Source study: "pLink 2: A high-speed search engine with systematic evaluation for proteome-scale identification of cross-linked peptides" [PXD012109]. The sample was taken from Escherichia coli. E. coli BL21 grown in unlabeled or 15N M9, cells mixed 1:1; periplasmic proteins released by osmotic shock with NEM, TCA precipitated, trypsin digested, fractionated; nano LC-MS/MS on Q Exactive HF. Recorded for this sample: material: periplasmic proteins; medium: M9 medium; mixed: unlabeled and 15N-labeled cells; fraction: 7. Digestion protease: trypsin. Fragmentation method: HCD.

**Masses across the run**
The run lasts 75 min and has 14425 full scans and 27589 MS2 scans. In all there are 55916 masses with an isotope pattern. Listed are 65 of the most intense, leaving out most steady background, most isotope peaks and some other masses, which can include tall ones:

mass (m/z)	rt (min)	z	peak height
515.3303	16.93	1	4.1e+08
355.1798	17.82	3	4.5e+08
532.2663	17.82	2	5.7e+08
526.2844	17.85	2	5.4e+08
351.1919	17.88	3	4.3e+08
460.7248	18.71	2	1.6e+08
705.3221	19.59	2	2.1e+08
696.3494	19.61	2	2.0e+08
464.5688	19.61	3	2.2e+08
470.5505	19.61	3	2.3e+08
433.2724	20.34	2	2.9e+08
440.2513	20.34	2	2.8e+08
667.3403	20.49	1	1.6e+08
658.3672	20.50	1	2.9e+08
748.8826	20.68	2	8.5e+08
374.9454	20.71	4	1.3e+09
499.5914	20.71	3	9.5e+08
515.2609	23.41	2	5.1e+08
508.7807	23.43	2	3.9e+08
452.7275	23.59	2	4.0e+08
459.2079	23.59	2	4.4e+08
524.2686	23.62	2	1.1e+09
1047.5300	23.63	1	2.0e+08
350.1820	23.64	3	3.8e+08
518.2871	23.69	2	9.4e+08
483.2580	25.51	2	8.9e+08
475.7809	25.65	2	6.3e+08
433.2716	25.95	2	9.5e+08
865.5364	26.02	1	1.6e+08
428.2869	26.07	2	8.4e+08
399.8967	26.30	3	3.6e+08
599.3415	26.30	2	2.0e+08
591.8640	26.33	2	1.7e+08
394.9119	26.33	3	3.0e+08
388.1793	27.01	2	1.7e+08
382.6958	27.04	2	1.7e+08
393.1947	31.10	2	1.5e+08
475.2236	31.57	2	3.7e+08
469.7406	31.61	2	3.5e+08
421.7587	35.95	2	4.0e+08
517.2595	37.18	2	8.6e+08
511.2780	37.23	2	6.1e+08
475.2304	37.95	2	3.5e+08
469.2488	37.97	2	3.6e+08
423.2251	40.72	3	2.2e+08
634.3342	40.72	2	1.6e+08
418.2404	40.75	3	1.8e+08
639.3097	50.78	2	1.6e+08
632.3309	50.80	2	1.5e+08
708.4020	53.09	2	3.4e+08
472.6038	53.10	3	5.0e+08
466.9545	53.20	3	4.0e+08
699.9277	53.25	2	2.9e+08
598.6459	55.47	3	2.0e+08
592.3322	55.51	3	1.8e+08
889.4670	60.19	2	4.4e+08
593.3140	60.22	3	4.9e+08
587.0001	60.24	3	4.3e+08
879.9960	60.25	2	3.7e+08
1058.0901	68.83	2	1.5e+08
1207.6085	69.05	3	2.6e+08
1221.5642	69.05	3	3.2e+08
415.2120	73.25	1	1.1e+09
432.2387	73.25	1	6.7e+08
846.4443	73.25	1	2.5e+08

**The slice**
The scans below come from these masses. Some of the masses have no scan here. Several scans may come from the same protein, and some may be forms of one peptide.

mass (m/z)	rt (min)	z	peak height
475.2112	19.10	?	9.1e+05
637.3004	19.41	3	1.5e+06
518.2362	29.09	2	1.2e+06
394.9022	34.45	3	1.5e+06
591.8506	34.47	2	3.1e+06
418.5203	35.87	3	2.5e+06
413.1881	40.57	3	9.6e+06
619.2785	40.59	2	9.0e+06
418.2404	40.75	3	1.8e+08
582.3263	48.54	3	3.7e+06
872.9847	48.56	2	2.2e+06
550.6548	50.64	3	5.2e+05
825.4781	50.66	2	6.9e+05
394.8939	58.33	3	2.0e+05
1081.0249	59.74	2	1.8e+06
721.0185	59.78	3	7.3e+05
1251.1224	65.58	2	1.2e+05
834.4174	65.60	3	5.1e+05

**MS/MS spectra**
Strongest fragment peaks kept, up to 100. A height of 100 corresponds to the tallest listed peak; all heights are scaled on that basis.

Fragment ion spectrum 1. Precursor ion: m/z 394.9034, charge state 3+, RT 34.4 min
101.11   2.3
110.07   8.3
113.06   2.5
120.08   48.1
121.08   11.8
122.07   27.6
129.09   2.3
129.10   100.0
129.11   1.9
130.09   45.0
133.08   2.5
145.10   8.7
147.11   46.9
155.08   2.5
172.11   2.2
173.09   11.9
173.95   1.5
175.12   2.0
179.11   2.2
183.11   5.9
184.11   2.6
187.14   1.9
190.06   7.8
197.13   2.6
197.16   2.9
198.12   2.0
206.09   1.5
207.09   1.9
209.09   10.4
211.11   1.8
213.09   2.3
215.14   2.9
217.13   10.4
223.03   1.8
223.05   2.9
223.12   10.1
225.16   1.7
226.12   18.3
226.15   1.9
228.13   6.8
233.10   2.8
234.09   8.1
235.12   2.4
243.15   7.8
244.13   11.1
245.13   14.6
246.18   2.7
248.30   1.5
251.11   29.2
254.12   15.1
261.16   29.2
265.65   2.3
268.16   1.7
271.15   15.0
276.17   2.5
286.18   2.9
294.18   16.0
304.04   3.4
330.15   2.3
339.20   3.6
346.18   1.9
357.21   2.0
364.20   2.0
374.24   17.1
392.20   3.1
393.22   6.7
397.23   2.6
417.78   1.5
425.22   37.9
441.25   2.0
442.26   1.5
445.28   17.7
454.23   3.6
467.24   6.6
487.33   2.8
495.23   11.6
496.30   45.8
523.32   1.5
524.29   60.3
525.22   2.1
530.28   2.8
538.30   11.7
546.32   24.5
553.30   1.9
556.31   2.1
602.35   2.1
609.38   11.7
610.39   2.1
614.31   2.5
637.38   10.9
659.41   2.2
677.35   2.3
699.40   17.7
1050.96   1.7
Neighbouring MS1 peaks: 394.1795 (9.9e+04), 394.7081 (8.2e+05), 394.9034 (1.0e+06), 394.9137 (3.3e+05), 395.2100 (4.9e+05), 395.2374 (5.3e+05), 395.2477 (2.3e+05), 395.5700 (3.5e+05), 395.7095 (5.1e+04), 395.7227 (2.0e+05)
Fragment matches: {"147.11": "y1 +K", "261.16": "y2 +N", "374.24": "y3 +L", "445.28": "y4 +A", "546.32": "y5 +T", "659.41": "y6 +L", "271.15": "b2 +NR", "425.22": "b4 +PG", "524.29": "b5 +V", "637.38": "b6 +L", "129.10": "y1-H2O", "130.09": "y1-NH3", "243.15": "y2-H2O", "244.13": "y2-NH3", "357.21": "y3-NH3", "254.12": "b2-NH3", "397.23": "a4", "496.30": "a5", "609.38": "a6", "268.16": "internal-LTA-H2O", "286.18": "internal-LTA", "101.11": "immonium K"}
Possible sequences:
1. NRPGVLTALNK 0.99
Protein: D-3-phosphoglycerate dehydrogenase (serA, P0A9T2)

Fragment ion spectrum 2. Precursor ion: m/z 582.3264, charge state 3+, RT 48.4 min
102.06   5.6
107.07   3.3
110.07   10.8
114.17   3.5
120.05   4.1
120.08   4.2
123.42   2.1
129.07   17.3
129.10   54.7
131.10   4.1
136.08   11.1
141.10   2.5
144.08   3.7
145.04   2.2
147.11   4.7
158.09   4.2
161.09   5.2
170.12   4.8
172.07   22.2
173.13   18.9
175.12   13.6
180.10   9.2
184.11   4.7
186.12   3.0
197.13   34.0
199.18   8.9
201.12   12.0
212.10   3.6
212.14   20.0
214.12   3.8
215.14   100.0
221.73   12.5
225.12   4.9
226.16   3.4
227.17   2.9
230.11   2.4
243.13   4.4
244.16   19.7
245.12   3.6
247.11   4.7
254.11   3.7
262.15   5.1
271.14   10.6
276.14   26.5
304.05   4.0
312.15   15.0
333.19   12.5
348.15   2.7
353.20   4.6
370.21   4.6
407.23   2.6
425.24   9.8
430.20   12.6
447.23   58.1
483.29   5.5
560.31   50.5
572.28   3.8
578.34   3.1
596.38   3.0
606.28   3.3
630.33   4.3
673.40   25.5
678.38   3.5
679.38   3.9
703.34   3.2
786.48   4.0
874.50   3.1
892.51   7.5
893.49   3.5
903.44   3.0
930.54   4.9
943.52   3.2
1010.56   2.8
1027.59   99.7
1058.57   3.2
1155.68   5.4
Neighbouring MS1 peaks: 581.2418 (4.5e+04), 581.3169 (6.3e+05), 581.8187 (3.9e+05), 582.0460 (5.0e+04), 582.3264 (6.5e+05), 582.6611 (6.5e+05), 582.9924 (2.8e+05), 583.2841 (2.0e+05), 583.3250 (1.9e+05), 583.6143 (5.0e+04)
Fragment matches: {"175.12": "y1 +R", "262.15": "y2 +S", "333.19": "y3 +A", "447.23": "y4 +N", "560.31": "y5 +I", "673.40": "y6 +L", "786.48": "y7 +L", "930.54": "y9 +GS", "1027.59": "y10 +P", "1155.68": "y11 +K", "578.34": "y11^2", "243.13": "b2 +EI", "158.09": "y1-NH3", "245.12": "y2-NH3", "430.20": "y4-NH3", "1010.56": "y10-NH3", "225.12": "b2-H2O", "312.15": "b3-H2O", "425.24": "b4-H2O", "572.28": "b5-H2O", "102.06": "a1", "215.14": "a2", "173.13": "internal-IS-CO", "199.18": "internal-LL-CO", "201.12": "internal-IS", "226.16": "internal-KP", "227.17": "internal-LL", "276.14": "internal-M[+15.9949]K", "370.21": "internal-KPGS"}
Possible sequences:
1. EISLM[+15.9949]KPGSLLINASR 0.99
Protein: D-3-phosphoglycerate dehydrogenase (serA, P0A9T2)

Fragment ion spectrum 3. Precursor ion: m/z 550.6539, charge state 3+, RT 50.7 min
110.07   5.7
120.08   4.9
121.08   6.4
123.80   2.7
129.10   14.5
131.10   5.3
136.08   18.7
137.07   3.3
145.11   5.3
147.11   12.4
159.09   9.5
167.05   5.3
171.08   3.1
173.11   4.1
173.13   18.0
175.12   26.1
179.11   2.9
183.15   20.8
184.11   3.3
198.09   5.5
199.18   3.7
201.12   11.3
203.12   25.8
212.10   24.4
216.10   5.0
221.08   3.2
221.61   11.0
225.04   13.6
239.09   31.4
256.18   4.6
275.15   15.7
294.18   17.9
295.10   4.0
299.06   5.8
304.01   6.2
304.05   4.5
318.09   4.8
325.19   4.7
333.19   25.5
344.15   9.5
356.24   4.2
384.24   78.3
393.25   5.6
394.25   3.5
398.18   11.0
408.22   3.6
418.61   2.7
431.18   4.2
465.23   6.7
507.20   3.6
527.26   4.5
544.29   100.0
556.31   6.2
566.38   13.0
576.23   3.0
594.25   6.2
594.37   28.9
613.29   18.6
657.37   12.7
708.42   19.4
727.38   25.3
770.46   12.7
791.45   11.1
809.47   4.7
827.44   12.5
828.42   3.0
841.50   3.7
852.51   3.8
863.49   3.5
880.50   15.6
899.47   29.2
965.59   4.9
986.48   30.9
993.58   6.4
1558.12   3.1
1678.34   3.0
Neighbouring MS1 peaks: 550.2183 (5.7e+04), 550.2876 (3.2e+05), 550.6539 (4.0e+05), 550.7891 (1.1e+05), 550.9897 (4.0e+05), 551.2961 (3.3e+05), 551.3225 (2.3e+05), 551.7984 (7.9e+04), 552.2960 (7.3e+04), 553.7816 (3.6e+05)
Fragment matches: {"147.11": "y1 +K", "333.19": "y2 +W", "544.29": "y4 +PN", "657.37": "y5 +I", "770.46": "y6 +L", "841.50": "y7 +A", "256.18": "b2 +RV", "384.24": "b3 +Q", "594.37": "b5 +PI", "708.42": "b6 +N", "809.47": "b7 +T", "880.50": "b8 +A", "993.58": "b9 +L", "129.10": "y1-H2O", "527.26": "y4-NH3", "120.08": "b2-NH3^2", "184.11": "b3-NH3^2", "791.45": "b7-H2O", "356.24": "a3", "566.38": "a5", "852.51": "a8", "965.59": "a9", "325.19": "internal-VQP", "398.18": "internal-PNW", "159.09": "immonium W"}
Possible sequences:
1. RVQPINTALIPNWK 0.99
Protein: Bifunctional polyhydroxybutyrate synthase / ABC transporter periplasmic binding protein (ydcS, P76108)

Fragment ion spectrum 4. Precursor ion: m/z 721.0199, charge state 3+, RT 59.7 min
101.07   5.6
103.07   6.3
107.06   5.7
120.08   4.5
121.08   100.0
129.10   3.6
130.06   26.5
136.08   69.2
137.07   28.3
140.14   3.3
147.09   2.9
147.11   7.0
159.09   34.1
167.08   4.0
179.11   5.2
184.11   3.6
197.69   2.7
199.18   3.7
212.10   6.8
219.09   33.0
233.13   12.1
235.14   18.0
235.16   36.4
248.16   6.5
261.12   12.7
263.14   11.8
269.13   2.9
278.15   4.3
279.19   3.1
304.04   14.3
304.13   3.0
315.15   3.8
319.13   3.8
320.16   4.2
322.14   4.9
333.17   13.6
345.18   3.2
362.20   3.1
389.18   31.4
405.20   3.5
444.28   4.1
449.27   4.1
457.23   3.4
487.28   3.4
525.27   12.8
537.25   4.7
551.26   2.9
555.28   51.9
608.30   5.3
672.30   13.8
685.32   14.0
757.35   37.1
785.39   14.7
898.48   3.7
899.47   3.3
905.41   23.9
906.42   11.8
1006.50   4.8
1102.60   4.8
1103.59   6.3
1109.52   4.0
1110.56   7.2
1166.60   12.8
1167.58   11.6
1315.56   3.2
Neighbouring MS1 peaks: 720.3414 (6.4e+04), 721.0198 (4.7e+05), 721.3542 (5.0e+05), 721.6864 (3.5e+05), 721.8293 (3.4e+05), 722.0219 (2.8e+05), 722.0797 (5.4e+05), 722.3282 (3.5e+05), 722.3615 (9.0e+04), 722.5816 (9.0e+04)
Fragment matches: {"147.11": "y1 +K", "248.16": "y2 +T", "362.20": "y3 +N", "525.27": "y4 +Y", "672.30": "y5 +M[+15.9949]", "785.39": "y6 +L", "898.48": "y7 +L", "555.28": "y9^2 +PN", "1166.60": "y10 +G", "263.14": "b2 +VY", "320.16": "b3 +G", "129.10": "y1-H2O", "345.18": "y3-NH3", "608.30": "y5-CH4SO", "235.14": "a2", "269.13": "internal-GPN", "304.13": "internal-YGT-H2O", "322.14": "internal-YGT", "389.18": "internal-PYQ", "101.07": "immonium Q", "136.08": "immonium Y", "159.09": "immonium W"}
Possible sequences:
1. VYGTPYQWGPNLLM[+15.9949]YNTK 0.99
Protein: Bifunctional polyhydroxybutyrate synthase / ABC transporter periplasmic binding protein (ydcS, P76108)

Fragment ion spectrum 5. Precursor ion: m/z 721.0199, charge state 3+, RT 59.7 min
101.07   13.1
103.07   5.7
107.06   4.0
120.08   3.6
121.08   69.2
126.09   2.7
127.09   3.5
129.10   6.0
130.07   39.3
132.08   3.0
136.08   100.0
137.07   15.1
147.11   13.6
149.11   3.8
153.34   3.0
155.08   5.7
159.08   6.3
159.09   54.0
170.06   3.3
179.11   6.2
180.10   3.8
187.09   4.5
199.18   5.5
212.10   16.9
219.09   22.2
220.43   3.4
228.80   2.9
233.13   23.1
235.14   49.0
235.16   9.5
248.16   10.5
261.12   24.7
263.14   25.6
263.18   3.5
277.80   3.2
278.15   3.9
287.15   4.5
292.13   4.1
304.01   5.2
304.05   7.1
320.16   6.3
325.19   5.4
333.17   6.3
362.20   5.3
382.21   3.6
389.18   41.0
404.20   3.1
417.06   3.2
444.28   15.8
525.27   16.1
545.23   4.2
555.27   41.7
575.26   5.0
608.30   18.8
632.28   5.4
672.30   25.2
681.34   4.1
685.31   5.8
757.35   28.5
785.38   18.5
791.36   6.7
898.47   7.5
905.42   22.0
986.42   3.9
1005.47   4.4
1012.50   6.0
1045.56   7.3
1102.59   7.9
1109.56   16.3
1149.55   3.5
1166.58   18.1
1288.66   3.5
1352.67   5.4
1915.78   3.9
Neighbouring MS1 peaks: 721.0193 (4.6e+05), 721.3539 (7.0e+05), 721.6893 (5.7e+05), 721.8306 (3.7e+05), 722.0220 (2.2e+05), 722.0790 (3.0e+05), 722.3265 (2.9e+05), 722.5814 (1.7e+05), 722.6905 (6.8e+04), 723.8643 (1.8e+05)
The same precursor as scan 4 and at about the same time. The peaks in common include scan 4's y1, y2, y3, y4, y5, y6, y7 and y10.
Fragment matches: {"147.11": "y1 +K", "248.16": "y2 +T", "362.20": "y3 +N", "525.27": "y4 +Y", "672.30": "y5 +M[+15.9949]", "785.38": "y6 +L", "898.47": "y7 +L", "1012.50": "y8 +N", "1109.56": "y9 +P", "1166.58": "y10 +G", "1352.67": "y11 +W", "263.14": "b2 +VY", "320.16": "b3 +G", "1149.55": "b10", "129.10": "y1-H2O", "608.30": "y5-CH4SO", "1045.56": "y9-CH4SO", "1102.59": "y10-CH4SO", "1288.66": "y11-CH4SO", "791.36": "b7-H2O", "235.14": "a2", "325.19": "internal-PNL", "382.21": "internal-GPNL", "389.18": "internal-PYQ", "575.26": "internal-PYQW", "101.07": "immonium Q", "136.08": "immonium Y", "159.09": "immonium W"}
Possible sequences:
1. VYGTPYQWGPNLLM[+15.9949]YNTK 0.99
Protein: Bifunctional polyhydroxybutyrate synthase / ABC transporter periplasmic binding protein (ydcS, P76108)

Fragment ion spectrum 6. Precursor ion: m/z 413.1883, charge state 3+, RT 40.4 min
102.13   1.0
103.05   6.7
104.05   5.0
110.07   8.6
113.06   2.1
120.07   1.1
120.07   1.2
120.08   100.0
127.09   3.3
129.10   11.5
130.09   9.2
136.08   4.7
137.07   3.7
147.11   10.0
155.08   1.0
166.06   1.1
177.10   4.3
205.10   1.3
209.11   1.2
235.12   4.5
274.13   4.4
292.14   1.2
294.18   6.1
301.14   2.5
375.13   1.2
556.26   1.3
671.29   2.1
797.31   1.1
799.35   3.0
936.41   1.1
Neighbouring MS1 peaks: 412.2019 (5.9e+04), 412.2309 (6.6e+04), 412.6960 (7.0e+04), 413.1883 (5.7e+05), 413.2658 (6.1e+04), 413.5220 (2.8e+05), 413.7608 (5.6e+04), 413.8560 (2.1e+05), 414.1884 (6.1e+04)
Fragment matches: {"147.11": "y1 +K", "294.18": "y2 +F", "556.26": "y4 +MM", "671.29": "y5 +D", "799.35": "y6 +Q", "936.41": "y7 +H", "205.10": "b2 +FG", "129.10": "y1-H2O", "130.09": "y1-NH3", "177.10": "a2", "127.09": "internal-GP-CO", "155.08": "internal-GP", "235.12": "internal-PH", "292.14": "internal-GPH", "375.13": "internal-QDM", "104.05": "immonium M", "110.07": "immonium H", "120.08": "immonium F"}
Possible sequences:
1. FGPHQDMMFK 0.99
Protein: Periplasmic chaperone Spy (spy, Q8XDZ4)

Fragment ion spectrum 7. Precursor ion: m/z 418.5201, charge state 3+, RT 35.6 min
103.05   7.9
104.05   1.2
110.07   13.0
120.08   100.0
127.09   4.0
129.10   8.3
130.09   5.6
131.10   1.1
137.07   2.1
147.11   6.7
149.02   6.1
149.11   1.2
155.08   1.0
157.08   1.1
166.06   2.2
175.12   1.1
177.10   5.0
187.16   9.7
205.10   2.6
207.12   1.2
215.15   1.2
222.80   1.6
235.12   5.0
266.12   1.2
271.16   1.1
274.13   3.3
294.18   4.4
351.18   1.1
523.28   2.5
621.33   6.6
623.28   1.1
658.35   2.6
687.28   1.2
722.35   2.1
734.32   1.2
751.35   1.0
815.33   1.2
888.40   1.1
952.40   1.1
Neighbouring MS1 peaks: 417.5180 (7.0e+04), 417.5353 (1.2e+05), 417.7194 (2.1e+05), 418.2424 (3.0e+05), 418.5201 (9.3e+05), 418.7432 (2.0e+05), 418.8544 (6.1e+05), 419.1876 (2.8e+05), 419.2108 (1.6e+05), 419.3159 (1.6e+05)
Against scan 6, the neutral mass is about 16.00 Da heavier. Recurring here: that scan's b2, y1 and y2. Moved by the same mass: that scan's y5 to 687.28, y6 to 815.33, y7 to 952.40.
Fragment matches: {"147.11": "y1 +K", "294.18": "y2 +F", "687.28": "y5 +DM[+15.9949]M", "815.33": "y6 +Q", "952.40": "y7 +H", "205.10": "b2 +FG", "129.10": "y1-H2O", "130.09": "y1-NH3", "623.28": "y5-CH4SO", "751.35": "y6-CH4SO", "888.40": "y7-CH4SO", "177.10": "a2", "127.09": "internal-GP-CO", "155.08": "internal-GP", "207.12": "internal-PH-CO", "235.12": "internal-PH", "266.12": "internal-HQ", "104.05": "immonium M", "110.07": "immonium H", "120.08": "immonium F"}
Possible sequences:
1. FGPHQDM[+15.9949]MFK 0.55
2. FGPHQDMM[+15.9949]FK 0.40
Localization is not certain.
Protein: Periplasmic chaperone Spy (spy, Q8XDZ4)

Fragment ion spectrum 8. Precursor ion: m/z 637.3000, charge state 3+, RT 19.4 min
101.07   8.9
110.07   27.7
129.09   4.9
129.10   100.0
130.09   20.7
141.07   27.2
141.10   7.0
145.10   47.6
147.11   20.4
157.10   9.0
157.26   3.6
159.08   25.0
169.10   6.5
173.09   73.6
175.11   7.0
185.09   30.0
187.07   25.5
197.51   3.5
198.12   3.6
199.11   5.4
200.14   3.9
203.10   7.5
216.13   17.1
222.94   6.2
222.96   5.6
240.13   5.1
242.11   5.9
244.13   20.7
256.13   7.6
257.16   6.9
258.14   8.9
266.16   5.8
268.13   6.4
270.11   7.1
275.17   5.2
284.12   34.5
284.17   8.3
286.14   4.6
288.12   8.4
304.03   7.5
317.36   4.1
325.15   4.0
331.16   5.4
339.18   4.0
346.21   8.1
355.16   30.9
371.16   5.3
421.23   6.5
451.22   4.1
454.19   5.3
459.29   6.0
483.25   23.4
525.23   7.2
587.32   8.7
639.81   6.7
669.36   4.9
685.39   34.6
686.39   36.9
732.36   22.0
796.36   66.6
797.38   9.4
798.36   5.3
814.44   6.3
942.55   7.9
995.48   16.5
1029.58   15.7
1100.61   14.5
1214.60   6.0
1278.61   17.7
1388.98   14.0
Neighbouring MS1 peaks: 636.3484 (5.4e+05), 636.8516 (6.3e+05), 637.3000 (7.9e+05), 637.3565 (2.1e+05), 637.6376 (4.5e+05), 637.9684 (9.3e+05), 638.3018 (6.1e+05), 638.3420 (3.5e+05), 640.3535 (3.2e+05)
Fragment matches: {"147.11": "y1 +K", "284.17": "y2 +H", "421.23": "y3 +H", "796.36": "y6 +PM[+15.9949]M", "1278.61": "y11", "639.81": "y11^2", "187.07": "b2 +AD", "288.12": "b3 +T", "129.10": "y1-H2O", "130.09": "y1-NH3", "266.16": "y2-H2O", "268.13": "y4-NH3^2", "732.36": "y6-CH4SO", "1214.60": "y11-CH4SO", "270.11": "b3-H2O", "371.16": "b4-H2O", "159.08": "a2", "240.13": "internal-AAP", "244.13": "internal-TAA", "284.12": "internal-PAD", "355.16": "internal-APAD", "483.25": "internal-PADAK", "110.07": "immonium H"}
Possible sequences:
1. ADTTTAAPADAKPM[+15.9949]MHHK 0.45
2. ADTTTAAPADAKPMM[+15.9949]HHK 0.40
Localization is not certain.
Protein: Periplasmic chaperone Spy (spy, Q8XDZ4)

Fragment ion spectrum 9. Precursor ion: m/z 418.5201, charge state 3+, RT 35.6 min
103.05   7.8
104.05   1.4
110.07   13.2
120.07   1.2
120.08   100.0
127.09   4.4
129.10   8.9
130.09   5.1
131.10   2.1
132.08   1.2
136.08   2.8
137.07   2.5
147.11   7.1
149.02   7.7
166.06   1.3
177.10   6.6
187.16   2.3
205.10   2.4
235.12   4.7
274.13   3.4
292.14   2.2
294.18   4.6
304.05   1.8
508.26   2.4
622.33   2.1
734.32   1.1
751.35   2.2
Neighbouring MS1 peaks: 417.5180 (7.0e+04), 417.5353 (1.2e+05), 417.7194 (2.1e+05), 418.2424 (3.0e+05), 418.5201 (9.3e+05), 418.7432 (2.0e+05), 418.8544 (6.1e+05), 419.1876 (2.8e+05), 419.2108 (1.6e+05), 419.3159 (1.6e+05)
Compared with scan 6, this peptide measures about 16.00 Da heavier. Shared peaks include that scan's b2, y1 and y2.
Fragment matches: {"147.11": "y1 +K", "294.18": "y2 +F", "205.10": "b2 +FG", "129.10": "y1-H2O", "130.09": "y1-NH3", "508.26": "y4-CH4SO", "751.35": "y6-CH4SO", "177.10": "a2", "235.12": "internal-PH", "292.14": "internal-GPH", "104.05": "immonium M", "110.07": "immonium H", "120.08": "immonium F"}
Possible sequences:
1. FGPHQDM[+15.9949]MFK 0.55
2. FGPHQDMM[+15.9949]FK 0.30
Localization is not certain.
Protein: Periplasmic chaperone Spy (spy, Q8XDZ4)

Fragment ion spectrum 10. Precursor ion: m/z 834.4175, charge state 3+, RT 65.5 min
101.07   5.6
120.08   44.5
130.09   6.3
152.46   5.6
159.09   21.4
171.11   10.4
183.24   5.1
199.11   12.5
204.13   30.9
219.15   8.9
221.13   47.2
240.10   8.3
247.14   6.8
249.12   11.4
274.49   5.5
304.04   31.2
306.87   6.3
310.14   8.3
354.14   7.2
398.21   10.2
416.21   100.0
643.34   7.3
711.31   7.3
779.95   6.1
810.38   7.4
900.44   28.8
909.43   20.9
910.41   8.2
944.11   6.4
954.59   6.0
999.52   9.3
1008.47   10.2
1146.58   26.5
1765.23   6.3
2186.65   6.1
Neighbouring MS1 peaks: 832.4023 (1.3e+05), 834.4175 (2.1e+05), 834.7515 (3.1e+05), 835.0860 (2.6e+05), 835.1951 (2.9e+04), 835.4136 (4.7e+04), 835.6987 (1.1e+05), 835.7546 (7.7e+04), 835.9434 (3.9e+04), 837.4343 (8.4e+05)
Fragment matches: {"204.13": "y2 +GK", "416.21": "y4 +PD", "643.34": "y6 +NL", "900.44": "y8 +EQ", "999.52": "y9 +V", "1146.58": "y10 +F", "249.12": "b2 +TF", "130.09": "y1-NH3", "398.21": "y4-H2O", "221.13": "a2", "171.11": "internal-PT-CO", "199.11": "internal-PT", "219.15": "internal-VF-CO", "247.14": "internal-VF", "310.14": "internal-PPD", "711.31": "internal-PPDSWQ", "101.07": "immonium Q", "120.08": "immonium F", "159.09": "immonium W"}
Possible sequences:
1. TFPTPPDSWQVVFVEQNLPDGK 0.90
Protein: Bifunctional polyhydroxybutyrate synthase / ABC transporter periplasmic binding protein (ydcS, P76108)

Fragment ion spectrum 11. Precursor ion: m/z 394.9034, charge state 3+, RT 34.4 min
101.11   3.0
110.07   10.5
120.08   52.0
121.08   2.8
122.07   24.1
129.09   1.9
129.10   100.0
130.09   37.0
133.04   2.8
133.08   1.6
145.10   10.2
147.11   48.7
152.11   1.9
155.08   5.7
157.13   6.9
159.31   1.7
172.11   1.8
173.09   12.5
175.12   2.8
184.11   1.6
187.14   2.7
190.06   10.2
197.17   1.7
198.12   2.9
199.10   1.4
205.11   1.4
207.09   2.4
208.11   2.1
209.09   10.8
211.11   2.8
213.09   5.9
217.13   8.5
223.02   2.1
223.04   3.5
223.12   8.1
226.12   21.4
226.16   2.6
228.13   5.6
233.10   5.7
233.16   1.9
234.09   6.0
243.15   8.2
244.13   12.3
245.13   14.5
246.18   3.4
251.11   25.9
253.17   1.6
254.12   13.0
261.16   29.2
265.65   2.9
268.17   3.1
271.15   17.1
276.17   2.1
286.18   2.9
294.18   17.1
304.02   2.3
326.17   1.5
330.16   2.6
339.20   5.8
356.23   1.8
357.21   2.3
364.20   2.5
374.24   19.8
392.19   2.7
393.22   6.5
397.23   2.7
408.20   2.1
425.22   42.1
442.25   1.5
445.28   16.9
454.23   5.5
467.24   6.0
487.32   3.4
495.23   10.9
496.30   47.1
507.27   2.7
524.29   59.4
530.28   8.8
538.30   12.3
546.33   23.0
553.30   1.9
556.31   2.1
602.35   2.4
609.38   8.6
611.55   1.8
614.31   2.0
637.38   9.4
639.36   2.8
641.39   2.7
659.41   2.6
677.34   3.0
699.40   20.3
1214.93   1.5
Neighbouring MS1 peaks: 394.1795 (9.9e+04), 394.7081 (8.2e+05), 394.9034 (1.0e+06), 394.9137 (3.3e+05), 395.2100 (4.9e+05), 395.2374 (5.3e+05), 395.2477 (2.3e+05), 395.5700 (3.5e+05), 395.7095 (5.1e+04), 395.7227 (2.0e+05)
The same precursor as scan 1 and at about the same time. The peaks in common include that scan's b5, b6, y1, y2, y3, y4, y5 and y6.
Fragment matches: {"147.11": "y1 +K", "261.16": "y2 +N", "374.24": "y3 +L", "445.28": "y4 +A", "546.33": "y5 +T", "659.41": "y6 +L", "271.15": "b2 +NR", "425.22": "b4 +PG", "524.29": "b5 +V", "637.38": "b6 +L", "129.10": "y1-H2O", "130.09": "y1-NH3", "243.15": "y2-H2O", "244.13": "y2-NH3", "356.23": "y3-H2O", "357.21": "y3-NH3", "641.39": "y6-H2O", "254.12": "b2-NH3", "408.20": "b4-NH3", "507.27": "b5-NH3", "397.23": "a4", "496.30": "a5", "609.38": "a6", "268.17": "internal-LTA-H2O", "286.18": "internal-LTA", "101.11": "immonium K"}
Possible sequences:
1. NRPGVLTALNK 0.99
Protein: D-3-phosphoglycerate dehydrogenase (serA, P0A9T2)

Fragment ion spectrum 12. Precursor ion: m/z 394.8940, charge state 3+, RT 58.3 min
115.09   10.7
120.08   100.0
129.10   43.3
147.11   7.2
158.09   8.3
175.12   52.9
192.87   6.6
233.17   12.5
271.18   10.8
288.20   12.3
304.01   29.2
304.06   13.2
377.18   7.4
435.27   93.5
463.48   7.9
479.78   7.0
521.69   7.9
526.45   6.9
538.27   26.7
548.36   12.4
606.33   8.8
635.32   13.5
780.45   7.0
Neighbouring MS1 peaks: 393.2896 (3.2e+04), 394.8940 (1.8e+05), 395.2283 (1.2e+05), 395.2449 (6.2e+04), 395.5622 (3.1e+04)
Fragment matches: {"175.12": "y1 +R", "288.20": "y2 +L", "435.27": "y3 +F", "548.36": "y4 +L", "538.27": "b4", "635.32": "b5 +P", "158.09": "y1-NH3", "271.18": "y2-NH3", "120.08": "immonium F"}
Possible sequences:
1. FKFDPLFLR 0.98
Protein: Phage major capsid protein (ECs_1635, Q7AEZ3)

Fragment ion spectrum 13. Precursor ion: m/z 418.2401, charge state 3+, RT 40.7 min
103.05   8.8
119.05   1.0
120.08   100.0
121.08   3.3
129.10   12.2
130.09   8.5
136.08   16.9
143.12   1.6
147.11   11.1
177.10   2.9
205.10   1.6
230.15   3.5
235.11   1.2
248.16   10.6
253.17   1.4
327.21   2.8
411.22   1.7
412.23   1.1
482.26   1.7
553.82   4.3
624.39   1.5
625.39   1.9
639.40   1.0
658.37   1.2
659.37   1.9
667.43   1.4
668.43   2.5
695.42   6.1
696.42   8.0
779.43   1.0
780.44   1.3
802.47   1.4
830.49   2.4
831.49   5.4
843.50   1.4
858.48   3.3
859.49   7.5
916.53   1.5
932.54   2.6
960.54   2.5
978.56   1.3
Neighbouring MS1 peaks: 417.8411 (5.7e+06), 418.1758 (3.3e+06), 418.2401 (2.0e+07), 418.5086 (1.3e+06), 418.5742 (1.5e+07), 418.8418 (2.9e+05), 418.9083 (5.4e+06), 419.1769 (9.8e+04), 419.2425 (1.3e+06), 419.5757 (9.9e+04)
Fragment matches: {"147.11": "y1 +K", "779.43": "y6", "129.10": "y1-H2O", "130.09": "y1-NH3", "412.23": "prec-H2O^3", "177.10": "internal-FG-CO", "205.10": "internal-FG", "327.21": "internal-GRL", "120.08": "immonium F", "136.08": "immonium Y"}
Possible sequences:
1. VIFGGRLAEYK 0.25
2. something else 0.75
Protein: UDP-galactopyranose mutase (glf, P37747), if the peptide is right

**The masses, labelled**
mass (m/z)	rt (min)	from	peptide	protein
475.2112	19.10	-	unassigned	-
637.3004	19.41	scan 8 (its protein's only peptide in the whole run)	ADTTTAAPADAKPM[+15.9949]MHHK (site uncertain)	spy (rests on one peptide)
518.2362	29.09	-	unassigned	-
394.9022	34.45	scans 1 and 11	NRPGVLTALNK	serA
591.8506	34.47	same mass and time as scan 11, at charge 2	NRPGVLTALNK	serA
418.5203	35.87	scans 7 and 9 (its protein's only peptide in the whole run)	FGPHQDM[+15.9949]MFK (site uncertain)	spy (rests on one peptide)
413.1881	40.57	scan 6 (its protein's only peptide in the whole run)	FGPHQDMMFK	spy (rests on one peptide)
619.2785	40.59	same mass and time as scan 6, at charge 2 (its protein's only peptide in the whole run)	FGPHQDMMFK	spy (rests on one peptide)
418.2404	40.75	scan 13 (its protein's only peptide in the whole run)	VIFGGRLAEYK (only a guess)	glf, if the peptide is right (rests on one peptide)
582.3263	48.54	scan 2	EISLM[+15.9949]KPGSLLINASR	serA
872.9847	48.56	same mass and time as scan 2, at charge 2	EISLM[+15.9949]KPGSLLINASR	serA
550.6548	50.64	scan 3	RVQPINTALIPNWK	ydcS
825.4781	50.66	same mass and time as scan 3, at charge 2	RVQPINTALIPNWK	ydcS
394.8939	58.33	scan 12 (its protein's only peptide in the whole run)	FKFDPLFLR	Phage major capsid protein (Q7AEZ3) (rests on one peptide)
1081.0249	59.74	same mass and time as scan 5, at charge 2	VYGTPYQWGPNLLM[+15.9949]YNTK	ydcS
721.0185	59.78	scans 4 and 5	VYGTPYQWGPNLLM[+15.9949]YNTK	ydcS
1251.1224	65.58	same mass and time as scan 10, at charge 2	TFPTPPDSWQVVFVEQNLPDGK	ydcS
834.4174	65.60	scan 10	TFPTPPDSWQVVFVEQNLPDGK	ydcS

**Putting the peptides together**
- Scans 1, 2 and 11: 2 peptides of D-3-phosphoglycerate dehydrogenase (serA, P0A9T2). These scans cover residues 225-240 and 346-356 of its 410 residues.
- Scans 3, 4, 5 and 10: 3 peptides of Bifunctional polyhydroxybutyrate synthase / ABC transporter periplasmic binding protein (ydcS, P76108). These scans cover residues 106-119 and 137-176 of its 381 residues.
- Scans 6, 7, 8 and 9: 2 peptides of Periplasmic chaperone Spy (spy, Q8XDZ4). These scans cover residues 24-41 and 44-53 of its 161 residues.